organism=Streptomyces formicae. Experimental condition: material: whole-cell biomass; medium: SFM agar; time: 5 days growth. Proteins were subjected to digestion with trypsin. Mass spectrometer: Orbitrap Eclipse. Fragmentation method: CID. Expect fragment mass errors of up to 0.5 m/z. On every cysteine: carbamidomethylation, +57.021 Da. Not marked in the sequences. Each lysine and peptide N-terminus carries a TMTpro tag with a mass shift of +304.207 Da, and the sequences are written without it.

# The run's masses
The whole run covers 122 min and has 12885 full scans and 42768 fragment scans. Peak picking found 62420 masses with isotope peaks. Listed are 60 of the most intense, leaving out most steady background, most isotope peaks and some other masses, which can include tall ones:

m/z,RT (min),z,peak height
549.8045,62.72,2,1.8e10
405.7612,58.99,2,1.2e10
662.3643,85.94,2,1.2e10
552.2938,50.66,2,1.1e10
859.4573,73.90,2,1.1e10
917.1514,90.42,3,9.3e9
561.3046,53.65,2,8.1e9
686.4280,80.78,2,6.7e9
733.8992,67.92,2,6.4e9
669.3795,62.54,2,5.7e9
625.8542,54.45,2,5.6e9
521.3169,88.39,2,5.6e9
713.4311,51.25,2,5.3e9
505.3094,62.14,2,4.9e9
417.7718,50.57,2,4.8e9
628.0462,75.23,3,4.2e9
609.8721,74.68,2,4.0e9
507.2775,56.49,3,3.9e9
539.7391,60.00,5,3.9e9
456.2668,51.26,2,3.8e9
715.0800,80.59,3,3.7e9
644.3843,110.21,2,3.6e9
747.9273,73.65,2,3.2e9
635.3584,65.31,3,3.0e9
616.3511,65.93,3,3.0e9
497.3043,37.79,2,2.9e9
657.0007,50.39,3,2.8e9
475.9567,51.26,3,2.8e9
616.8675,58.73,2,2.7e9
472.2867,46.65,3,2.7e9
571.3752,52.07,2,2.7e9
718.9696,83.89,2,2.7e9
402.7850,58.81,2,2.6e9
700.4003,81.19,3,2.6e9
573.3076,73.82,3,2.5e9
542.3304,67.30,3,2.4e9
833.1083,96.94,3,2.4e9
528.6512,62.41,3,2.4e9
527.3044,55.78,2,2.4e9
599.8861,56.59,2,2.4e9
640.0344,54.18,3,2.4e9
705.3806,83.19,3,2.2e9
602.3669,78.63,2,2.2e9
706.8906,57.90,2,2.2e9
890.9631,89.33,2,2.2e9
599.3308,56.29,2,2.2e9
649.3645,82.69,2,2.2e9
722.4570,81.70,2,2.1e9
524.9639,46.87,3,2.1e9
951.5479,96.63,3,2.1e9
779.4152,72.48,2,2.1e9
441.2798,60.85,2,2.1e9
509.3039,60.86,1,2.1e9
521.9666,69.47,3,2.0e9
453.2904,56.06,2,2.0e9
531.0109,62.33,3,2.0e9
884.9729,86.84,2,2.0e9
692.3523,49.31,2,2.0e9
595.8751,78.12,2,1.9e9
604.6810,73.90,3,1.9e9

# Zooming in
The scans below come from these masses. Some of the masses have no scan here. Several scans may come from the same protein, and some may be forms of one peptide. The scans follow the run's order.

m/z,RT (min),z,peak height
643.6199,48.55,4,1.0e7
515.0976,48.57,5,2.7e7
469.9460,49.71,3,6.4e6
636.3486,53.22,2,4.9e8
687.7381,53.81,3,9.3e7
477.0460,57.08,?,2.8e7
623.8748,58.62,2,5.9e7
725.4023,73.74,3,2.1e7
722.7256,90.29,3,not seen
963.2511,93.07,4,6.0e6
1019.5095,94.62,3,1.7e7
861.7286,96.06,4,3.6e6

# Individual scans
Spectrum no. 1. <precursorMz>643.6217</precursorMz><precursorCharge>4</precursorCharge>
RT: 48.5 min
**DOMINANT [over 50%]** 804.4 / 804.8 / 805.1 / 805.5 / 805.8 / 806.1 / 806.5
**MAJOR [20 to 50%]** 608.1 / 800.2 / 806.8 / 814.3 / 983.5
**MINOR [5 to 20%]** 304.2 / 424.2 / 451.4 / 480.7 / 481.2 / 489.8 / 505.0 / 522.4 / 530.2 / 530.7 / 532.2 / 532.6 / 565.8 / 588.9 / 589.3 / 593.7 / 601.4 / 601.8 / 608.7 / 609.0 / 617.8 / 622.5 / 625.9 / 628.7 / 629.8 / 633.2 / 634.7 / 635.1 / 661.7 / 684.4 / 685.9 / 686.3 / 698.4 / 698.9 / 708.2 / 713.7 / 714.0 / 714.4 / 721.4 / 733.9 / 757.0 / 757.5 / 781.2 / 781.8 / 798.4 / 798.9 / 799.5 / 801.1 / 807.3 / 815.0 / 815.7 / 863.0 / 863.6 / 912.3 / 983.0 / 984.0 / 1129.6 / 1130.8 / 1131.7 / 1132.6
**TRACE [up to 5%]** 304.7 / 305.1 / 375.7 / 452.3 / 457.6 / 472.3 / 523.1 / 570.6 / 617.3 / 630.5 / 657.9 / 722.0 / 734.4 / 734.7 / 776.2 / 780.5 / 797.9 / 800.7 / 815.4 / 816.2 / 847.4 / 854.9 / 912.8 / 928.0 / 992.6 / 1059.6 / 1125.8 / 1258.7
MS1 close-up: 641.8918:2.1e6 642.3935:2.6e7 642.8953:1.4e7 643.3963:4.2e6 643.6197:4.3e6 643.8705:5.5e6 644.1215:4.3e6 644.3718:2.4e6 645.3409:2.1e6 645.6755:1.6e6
Identified fragments: 806.1 y13++, 983.0 b16++ or y16-H2O++, 304.2 y2++, 424.2 b4++, 757.0 y12++, 863.0 y14++, 714.0 y17+++, 1130.8 b7, 451.4 y1, 601.4 b8++, 721.4 y11++, 685.9 y10++, 530.7 b6++, 565.8 b7++, 1131.7 b7 M+1, 733.9 b11++, 698.4 b10++, 452.3 y1 M+1, 1258.7 b9, 1059.6 b6
Best candidate: QREEIVAAGHAQLAADRK
Certainty: 99%

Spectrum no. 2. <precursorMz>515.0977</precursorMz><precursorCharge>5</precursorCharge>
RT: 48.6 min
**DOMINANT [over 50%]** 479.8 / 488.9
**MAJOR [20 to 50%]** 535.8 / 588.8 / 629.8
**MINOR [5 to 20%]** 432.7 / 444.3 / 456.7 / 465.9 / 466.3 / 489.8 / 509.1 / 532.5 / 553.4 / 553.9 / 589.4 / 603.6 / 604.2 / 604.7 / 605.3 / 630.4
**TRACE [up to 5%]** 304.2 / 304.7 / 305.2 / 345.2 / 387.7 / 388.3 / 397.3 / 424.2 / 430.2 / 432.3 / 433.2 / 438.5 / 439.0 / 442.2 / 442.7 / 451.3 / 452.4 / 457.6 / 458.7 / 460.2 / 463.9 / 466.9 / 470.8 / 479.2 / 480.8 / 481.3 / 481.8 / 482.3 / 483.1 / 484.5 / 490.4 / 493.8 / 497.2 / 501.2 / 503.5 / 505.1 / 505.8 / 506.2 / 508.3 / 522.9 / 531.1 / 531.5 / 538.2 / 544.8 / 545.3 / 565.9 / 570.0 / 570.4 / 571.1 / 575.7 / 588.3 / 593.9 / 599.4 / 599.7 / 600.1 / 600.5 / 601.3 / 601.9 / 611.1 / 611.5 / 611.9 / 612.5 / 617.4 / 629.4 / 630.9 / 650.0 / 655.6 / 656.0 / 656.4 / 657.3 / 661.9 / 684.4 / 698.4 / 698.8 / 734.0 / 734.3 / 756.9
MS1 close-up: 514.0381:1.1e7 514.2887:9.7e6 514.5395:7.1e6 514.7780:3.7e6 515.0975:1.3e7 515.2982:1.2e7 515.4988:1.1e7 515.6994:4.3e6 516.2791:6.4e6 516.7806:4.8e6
Identified fragments: 588.8 y8++, 629.8 b9++, 553.4 y7++, 589.4 b2 or y2-H2O, 466.3 b10+++, 451.3 y1, 452.4 y1 M+1
Best candidate: QREEIVAAGHAQLAADRK
Certainty: 99%

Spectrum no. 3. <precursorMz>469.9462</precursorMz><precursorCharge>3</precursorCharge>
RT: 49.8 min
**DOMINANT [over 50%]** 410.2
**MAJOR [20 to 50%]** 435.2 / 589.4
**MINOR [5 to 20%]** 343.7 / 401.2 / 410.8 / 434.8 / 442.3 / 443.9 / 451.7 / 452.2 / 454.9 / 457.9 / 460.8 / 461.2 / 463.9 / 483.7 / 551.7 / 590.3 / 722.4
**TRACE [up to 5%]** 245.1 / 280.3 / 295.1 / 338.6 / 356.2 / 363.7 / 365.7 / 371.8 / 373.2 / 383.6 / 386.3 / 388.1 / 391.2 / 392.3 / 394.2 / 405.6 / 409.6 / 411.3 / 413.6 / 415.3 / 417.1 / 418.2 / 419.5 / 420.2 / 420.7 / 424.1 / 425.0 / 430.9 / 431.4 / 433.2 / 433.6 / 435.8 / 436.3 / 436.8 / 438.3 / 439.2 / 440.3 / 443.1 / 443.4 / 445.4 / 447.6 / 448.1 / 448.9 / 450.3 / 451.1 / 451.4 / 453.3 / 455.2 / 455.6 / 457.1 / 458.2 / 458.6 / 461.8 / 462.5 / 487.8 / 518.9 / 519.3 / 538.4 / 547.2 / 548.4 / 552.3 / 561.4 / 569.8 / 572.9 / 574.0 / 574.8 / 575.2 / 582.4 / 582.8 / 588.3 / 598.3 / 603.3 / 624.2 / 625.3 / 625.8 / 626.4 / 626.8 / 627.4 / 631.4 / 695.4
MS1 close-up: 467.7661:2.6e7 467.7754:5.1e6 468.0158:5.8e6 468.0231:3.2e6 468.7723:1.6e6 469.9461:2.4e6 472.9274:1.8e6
Identified fragments: 410.2 y5++, 589.4 b2, 722.4 y4, 442.3 b1, 343.7 b3++, 590.3 b2 M+1, 451.4 y1, 538.4 y2, 561.4 a2, 443.1 b1 M+1
Best candidate: HFPPSSK
Certainty: 99%

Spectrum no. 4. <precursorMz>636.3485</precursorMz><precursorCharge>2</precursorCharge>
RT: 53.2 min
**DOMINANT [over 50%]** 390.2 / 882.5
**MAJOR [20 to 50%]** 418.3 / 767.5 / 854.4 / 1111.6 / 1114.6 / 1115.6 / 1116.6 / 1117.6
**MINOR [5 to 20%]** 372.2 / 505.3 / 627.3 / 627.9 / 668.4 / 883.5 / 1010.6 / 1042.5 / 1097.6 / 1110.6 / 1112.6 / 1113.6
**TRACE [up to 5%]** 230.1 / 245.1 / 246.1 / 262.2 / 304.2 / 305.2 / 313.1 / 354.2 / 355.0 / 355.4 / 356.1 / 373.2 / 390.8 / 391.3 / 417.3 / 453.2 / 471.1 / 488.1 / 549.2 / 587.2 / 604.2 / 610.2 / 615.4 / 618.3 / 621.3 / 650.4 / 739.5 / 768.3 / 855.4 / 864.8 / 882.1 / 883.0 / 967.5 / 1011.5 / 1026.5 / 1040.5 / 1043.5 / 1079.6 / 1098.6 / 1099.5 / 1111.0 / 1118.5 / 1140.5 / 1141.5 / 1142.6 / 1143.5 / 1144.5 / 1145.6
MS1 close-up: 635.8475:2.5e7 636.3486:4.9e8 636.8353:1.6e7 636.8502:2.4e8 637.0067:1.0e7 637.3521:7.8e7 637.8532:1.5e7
Identified fragments: 882.5 b5, 390.2 y3, 854.4 y7, 418.3 b1, 767.5 b4, 627.3 precursor-H2O++, 1097.6 b7, 668.4 b3, 1010.6 b6, 372.2 y3-H2O, 855.4 y7 M+1, 650.4 b3-H2O, 1011.5 b6 M+1, 768.3 b4 M+1, 1098.6 b7 M+1
Best candidate: ISYVDQSR
Certainty: 99%

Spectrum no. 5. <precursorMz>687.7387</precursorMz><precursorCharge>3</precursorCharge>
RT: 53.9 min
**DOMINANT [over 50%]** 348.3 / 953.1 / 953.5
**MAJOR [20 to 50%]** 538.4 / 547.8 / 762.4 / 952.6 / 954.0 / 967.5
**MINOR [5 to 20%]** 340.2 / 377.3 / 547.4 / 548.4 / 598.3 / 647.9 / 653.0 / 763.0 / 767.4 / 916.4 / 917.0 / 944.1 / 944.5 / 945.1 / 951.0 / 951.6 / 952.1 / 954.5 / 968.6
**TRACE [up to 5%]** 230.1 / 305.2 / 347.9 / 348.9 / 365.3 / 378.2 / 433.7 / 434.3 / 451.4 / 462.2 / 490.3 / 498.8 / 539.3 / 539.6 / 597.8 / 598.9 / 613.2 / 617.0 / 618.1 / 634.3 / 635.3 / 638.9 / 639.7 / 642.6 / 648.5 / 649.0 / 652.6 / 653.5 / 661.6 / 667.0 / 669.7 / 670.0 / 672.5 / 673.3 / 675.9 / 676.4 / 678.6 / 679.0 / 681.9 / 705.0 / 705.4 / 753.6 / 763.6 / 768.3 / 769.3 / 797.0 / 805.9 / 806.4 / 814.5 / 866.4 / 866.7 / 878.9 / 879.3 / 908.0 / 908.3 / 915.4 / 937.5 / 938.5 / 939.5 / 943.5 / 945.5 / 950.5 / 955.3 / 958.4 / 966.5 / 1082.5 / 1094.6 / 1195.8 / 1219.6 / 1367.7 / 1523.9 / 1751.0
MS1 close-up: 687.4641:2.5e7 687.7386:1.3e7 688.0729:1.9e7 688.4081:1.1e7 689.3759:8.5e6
Identified fragments: 547.8 b4++, 967.5 y6, 762.4 b8++, 538.4 y2, 647.9 b6++, 767.4 y4, 968.6 y6 M+1, 951.6 a3, 490.3 b3++, 705.0 b7++, 681.9 precursor-H2O+++, 451.4 y1, 653.5 y3, 638.9 b6-H2O++, 539.3 y2 M+1, 814.5 y9++, 950.5 y6-NH3, 1082.5 y7, 635.3 y3-H2O, 1523.9 b8, 768.3 y4 M+1
Best candidate: EKLDTVNDSK
Certainty: 98%

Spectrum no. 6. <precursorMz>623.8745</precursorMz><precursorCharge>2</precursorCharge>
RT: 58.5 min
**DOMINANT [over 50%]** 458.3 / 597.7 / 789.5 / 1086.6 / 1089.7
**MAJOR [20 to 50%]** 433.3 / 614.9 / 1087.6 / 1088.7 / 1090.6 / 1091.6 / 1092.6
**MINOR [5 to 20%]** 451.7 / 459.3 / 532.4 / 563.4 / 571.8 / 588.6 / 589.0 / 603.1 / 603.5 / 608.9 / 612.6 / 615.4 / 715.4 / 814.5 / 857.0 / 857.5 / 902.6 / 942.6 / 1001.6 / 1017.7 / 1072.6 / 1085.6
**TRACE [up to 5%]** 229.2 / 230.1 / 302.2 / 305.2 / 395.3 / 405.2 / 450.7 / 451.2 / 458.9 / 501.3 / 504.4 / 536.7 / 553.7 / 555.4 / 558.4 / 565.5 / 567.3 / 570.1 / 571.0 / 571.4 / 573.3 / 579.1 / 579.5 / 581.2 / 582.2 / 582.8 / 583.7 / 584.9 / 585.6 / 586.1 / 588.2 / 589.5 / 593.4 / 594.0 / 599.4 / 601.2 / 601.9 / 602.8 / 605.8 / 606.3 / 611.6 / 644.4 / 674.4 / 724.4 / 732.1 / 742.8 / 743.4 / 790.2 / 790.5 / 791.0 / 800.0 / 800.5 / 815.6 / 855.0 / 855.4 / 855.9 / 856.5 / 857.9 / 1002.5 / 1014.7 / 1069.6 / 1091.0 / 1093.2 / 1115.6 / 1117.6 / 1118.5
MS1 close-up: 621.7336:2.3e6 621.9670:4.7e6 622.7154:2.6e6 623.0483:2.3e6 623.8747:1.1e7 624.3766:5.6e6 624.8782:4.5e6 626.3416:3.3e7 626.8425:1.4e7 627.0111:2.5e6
Identified fragments: 789.5 b5, 458.3 y4, 614.9 precursor-H2O++, 433.3 b1, 814.5 y8, 1072.6 b8, 715.4 y7, 1001.6 b7, 532.4 b2, 902.6 b6, 603.5 b3, 674.4 b4, 644.4 y6, 405.2 a1, 504.4 a2, 815.6 y8 M+1, 555.4 y5-H2O, 1002.5 b7 M+1
Best candidate: QVAADLVAR
Certainty: 99%

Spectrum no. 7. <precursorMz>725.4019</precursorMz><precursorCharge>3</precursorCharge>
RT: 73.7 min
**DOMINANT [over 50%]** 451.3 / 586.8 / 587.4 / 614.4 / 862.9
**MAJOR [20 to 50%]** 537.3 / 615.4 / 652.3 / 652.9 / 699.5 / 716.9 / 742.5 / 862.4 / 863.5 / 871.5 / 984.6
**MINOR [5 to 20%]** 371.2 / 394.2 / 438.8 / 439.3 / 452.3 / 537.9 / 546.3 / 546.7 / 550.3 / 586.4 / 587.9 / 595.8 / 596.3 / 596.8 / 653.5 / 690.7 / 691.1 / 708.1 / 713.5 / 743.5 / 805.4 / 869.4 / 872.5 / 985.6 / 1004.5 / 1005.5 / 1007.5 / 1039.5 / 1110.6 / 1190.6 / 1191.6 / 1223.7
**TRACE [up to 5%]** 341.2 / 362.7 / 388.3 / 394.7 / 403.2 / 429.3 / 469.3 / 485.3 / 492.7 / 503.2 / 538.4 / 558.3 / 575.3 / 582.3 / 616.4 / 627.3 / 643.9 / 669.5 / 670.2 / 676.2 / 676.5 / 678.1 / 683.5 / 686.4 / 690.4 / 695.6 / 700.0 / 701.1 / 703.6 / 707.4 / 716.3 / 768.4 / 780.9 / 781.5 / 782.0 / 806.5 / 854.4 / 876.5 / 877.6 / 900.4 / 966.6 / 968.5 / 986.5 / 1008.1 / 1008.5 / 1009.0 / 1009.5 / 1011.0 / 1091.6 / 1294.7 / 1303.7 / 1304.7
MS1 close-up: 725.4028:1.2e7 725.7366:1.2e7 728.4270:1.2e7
Identified fragments: 862.9 b13++, 451.3 y1, 586.8 b9-H2O++, 614.4 y2, 652.3 b10++, 537.3 b8-H2O++, 742.5 y3, 615.4 y2 M+1, 716.9 b11++, 871.5 y4, 984.6 y5, 595.8 b9++, 452.3 y1 M+1, 1190.6 b9, 985.6 y5 M+1, 872.5 y4 M+1, 708.1 b11-H2O++, 546.3 b8++, 743.5 y3 M+1, 1004.5 b7, 438.8 b6++, 805.4 b5, 575.3 b3, 1091.6 b8, 876.5 b6, 1303.7 b10, 429.3 b2-H2O, 966.6 y5-H2O
Best candidate: AAQTEAQSVLEQYK
Certainty: 99%

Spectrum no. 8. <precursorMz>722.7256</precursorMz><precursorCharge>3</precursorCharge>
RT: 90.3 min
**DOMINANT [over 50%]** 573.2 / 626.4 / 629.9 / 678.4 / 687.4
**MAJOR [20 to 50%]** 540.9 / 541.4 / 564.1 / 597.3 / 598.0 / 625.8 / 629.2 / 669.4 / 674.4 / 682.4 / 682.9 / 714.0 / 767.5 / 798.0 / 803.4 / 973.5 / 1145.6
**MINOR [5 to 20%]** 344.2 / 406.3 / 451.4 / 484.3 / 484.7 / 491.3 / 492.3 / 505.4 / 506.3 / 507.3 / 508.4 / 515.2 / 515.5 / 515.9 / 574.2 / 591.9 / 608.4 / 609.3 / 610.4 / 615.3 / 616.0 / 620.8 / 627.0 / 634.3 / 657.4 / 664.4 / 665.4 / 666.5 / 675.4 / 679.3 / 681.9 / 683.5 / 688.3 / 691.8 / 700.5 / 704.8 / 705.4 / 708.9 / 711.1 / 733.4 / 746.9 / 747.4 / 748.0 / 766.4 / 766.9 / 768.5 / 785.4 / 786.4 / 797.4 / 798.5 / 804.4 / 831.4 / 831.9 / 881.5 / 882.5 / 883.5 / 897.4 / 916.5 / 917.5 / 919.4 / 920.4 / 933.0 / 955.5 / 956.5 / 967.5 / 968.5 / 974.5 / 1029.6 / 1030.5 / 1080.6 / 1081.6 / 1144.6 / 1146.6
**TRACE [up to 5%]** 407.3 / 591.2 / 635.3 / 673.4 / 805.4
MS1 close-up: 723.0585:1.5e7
Identified fragments: 573.2 y5, 626.4 b9++, 674.4 y6, 597.3 b8++, 682.4 b10++, 803.4 y7, 973.5 y9, 574.2 y5 M+1, 974.5 y9 M+1, 804.4 y7 M+1, 967.5 b6, 1080.6 b7, 785.4 y7-H2O, 657.4 b4-H2O or y6-NH3, 916.5 y8, 1081.6 b7 M+1, 344.2 y3-NH3, 917.5 y8 M+1
Best candidate: LVGTYEIIGLETPDGER
Certainty: 90%

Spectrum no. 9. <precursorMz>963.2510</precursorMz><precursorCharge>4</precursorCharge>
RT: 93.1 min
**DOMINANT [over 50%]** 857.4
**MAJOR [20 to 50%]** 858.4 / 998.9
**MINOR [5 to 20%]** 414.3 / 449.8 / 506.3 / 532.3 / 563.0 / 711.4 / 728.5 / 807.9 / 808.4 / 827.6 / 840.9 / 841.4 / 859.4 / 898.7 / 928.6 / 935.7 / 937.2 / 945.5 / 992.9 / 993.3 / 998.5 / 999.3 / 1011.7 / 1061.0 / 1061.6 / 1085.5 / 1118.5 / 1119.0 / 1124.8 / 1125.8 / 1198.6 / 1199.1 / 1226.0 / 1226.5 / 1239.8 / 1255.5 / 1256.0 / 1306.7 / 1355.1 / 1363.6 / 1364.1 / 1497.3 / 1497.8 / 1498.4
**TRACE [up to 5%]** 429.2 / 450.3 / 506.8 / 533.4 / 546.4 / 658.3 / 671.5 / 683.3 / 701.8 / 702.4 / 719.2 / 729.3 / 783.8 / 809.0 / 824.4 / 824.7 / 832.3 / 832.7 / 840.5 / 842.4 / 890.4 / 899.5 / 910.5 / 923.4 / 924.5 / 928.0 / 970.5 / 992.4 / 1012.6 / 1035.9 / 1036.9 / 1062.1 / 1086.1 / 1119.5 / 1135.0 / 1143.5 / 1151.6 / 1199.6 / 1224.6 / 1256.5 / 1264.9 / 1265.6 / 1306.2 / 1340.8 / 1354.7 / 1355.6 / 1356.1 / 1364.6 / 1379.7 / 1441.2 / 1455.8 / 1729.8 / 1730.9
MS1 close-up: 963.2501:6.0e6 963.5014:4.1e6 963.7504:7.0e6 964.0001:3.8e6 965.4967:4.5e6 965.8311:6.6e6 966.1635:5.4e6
Identified fragments: 857.4 y8, 858.4 y8 M+1, 898.7 b6, 449.8 b6++, 807.9 b12++, 1124.8 b8, 728.5 b4, 1497.8 b21++, 1011.7 b7, 1364.1 y21++, 1256.0 y19++, 532.3 b2, 1118.5 y17++, 827.6 b5, 840.9 y12++, 1125.8 b8 M+1, 1198.6 y18++, 1239.8 b9, 1061.0 y16++, 1306.2 y20++, 1340.8 b10, 899.5 b6 M+1, 533.4 b2 M+1, 970.5 y9, 729.3 b4 M+1, 1224.6 b19++
Best candidate: NIPVVAILDTNCDPDEVDYKIPGNDDAIR
Certainty: 99%

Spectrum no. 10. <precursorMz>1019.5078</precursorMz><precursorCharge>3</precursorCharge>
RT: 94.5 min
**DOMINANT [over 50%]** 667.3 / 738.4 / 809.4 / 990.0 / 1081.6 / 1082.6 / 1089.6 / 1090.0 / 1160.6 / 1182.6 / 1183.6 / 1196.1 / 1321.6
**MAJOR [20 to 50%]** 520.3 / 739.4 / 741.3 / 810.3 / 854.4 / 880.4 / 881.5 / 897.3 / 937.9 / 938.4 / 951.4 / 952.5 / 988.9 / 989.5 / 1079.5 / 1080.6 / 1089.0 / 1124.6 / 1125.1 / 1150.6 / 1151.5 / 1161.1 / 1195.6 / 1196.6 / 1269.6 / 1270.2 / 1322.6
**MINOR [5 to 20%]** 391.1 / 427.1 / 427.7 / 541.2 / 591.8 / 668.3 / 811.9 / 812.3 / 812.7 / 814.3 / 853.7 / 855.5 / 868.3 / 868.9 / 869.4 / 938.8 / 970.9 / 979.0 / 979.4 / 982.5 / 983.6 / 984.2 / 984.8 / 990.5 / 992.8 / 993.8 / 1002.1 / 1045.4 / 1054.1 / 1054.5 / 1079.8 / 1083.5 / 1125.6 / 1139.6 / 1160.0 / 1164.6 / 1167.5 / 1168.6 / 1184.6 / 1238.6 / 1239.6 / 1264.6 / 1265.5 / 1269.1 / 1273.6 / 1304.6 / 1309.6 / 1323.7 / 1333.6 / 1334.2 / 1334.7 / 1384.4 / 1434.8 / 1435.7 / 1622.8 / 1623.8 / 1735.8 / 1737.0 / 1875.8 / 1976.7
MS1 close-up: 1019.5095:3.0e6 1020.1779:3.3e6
Identified fragments: 1182.6 b8, 1081.6 b7, 1089.6 b18++, 1183.6 b8 M+1, 1082.6 b7 M+1, 1196.1 b21++, 667.3 y5, 1160.6 b20++, 809.4 y7, 738.4 y6, 1321.6 y13, 1322.6 y13 M+1, 880.4 y8, 989.5 b16++, 1269.6 b22++, 520.3 y4, 988.9 y19++, 938.4 y18++, 951.4 y9, 854.4 b5, 1079.5 y10, 810.3 y7 M+1, 881.5 y8 M+1, 741.3 b4, 739.4 y6 M+1, 1124.6 b19++, 1150.6 y11, 982.5 b6, 668.3 y5 M+1, 1264.6 y12, 855.5 b5 M+1, 1333.6 b23++, 868.3 b13++, 1735.8 b13, 1265.5 y12 M+1, 1384.4 b24++, 1623.8 b12 M+1, 1304.6 y13-NH3, 391.1 y3, 1622.8 b12, 1164.6 b8-H2O, 1434.8 y14
Best candidate: DYSALQVTPDDLLGNAQAAAAFETDR
Certainty: 99%

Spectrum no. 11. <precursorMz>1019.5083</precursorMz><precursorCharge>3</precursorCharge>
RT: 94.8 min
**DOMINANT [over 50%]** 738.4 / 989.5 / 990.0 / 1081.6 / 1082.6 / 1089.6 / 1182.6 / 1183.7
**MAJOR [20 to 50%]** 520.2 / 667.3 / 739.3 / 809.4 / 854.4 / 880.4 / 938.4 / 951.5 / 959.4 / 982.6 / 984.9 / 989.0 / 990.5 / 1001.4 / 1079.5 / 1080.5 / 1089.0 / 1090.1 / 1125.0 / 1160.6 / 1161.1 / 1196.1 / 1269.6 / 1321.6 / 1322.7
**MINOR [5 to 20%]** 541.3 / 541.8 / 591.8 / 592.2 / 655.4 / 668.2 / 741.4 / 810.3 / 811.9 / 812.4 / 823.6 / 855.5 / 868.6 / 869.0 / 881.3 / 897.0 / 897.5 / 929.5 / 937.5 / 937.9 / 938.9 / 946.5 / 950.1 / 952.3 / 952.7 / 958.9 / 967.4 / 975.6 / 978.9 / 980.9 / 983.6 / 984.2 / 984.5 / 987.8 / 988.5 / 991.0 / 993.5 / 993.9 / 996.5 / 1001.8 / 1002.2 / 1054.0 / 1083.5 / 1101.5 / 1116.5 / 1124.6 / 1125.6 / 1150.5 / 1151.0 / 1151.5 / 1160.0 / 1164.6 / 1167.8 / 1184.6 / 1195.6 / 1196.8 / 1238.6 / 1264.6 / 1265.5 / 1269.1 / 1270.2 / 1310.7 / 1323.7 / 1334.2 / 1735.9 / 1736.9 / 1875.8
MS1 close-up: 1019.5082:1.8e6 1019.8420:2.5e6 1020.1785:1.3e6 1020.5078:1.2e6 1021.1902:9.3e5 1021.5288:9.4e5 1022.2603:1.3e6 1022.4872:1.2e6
Same precursor as scan 10 and at about the same time. The peaks in common include scan 10's y8, y9, y10, y11, y12, y13, y18++ and y19++.
Identified fragments: 1081.6 b7, 1182.6 b8, 738.4 y6, 1082.6 b7 M+1, 990.0 b16++, 1183.7 b8 M+1, 809.4 y7, 667.3 y5, 1160.6 b20++, 1079.5 y10, 1125.0 b19++, 1269.6 b22++, 1321.6 y13, 951.5 y9, 1089.0 b18++, 880.4 y8, 1196.1 b21++, 520.2 y4, 989.0 y19++, 739.3 y6 M+1, 938.4 y18++, 982.6 b6, 854.4 b5, 1080.5 y10 M+1, 741.4 b4, 668.2 y5 M+1, 983.6 b6 M+1, 810.3 y7 M+1, 881.3 y8 M+1, 952.3 y9 M+1, 1164.6 b8-H2O, 897.0 b14++, 1150.5 y11, 868.6 b13++, 1735.9 b13, 855.5 b5 M+1, 541.8 b7++, 1264.6 y12
Best candidate: DYSALQVTPDDLLGNAQAAAAFETDR
Certainty: 99%

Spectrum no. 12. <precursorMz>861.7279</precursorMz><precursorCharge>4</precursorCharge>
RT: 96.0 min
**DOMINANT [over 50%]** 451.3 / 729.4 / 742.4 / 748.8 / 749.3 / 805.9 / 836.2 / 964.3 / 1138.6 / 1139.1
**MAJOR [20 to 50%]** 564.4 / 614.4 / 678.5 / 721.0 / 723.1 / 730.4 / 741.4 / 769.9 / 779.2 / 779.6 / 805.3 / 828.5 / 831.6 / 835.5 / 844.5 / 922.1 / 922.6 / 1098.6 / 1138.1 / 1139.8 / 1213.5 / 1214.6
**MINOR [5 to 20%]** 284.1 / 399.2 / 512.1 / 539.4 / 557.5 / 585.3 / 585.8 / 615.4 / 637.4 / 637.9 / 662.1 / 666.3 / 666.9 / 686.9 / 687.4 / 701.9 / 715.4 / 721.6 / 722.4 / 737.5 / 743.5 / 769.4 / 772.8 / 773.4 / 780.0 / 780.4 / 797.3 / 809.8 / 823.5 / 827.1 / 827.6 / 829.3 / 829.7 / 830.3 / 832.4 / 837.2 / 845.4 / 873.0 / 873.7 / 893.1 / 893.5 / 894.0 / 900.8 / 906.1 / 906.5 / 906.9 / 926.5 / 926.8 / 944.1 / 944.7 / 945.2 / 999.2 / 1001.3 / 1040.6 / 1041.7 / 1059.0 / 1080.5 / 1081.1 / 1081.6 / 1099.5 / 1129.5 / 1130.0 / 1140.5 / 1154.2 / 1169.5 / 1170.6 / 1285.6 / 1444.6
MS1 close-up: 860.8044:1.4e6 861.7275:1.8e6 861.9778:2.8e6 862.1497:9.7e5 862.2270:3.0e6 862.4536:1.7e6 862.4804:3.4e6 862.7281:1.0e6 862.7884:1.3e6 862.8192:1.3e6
Identified fragments: 1138.6 b15++, 451.3 y1, 729.4 y3, 828.5 y4, 730.4 y3 M+1, 779.2 b9++, 835.5 b10++, 614.4 y2, 1169.5 y7, 539.4 b4++, 737.5 b1, 1080.5 b14++, 893.1 b11++, 944.7 y13++, 1444.6 y9, 615.4 y2 M+1
Best candidate: KLNIPVVAILDTNCDPDEVDYK
Certainty: 99%

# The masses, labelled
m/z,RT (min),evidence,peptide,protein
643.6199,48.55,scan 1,QREEIVAAGHAQLAADRK,atpF
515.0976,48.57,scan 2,QREEIVAAGHAQLAADRK,atpF
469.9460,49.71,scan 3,HFPPSSK,"Peptidase, M13 family (PepO) (A0A291QN07)"
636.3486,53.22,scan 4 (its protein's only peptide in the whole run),ISYVDQSR,ettA (rests on one peptide)
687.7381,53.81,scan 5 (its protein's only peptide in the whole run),EKLDTVNDSK,Large secreted protein (A0A291QN84) (rests on one peptide)
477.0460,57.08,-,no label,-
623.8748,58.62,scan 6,QVAADLVAR,Bacterial transcriptional activator domain-containing protein (A0A291QE28)
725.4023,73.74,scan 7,AAQTEAQSVLEQYK,atpF
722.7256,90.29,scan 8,LVGTYEIIGLETPDGER,Bacterial transcriptional activator domain-containing protein (A0A291QE28)
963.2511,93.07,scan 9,NIPVVAILDTNCDPDEVDYKIPGNDDAIR,rpsB
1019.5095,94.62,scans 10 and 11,DYSALQVTPDDLLGNAQAAAAFETDR,"Peptidase, M13 family (PepO) (A0A291QN07)"
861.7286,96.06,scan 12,KLNIPVVAILDTNCDPDEVDYK,rpsB

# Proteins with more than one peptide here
- Scans 1, 2 and 7: 2 peptides of ATP synthase subunit b (atpF, A0A291QGD3). These scans cover residues 66-79 and 114-131 of its 182 residues.
- Scans 3, 10 and 11: 2 peptides of Peptidase, M13 family (PepO) (KY5_7856, A0A291QN07). These scans cover residues 346-352 and 403-428 of its 655 residues.
- Scans 6 and 8: 2 peptides of Bacterial transcriptional activator domain-containing protein (KY5_4695, A0A291QE28). These scans cover residues 772-788 and 982-990 of its 1019 residues.
- Scans 9 and 12: 2 peptides of Small ribosomal subunit protein uS2 (rpsB, A0A291QG86). These scans cover residues 179-209 of its 307 residues.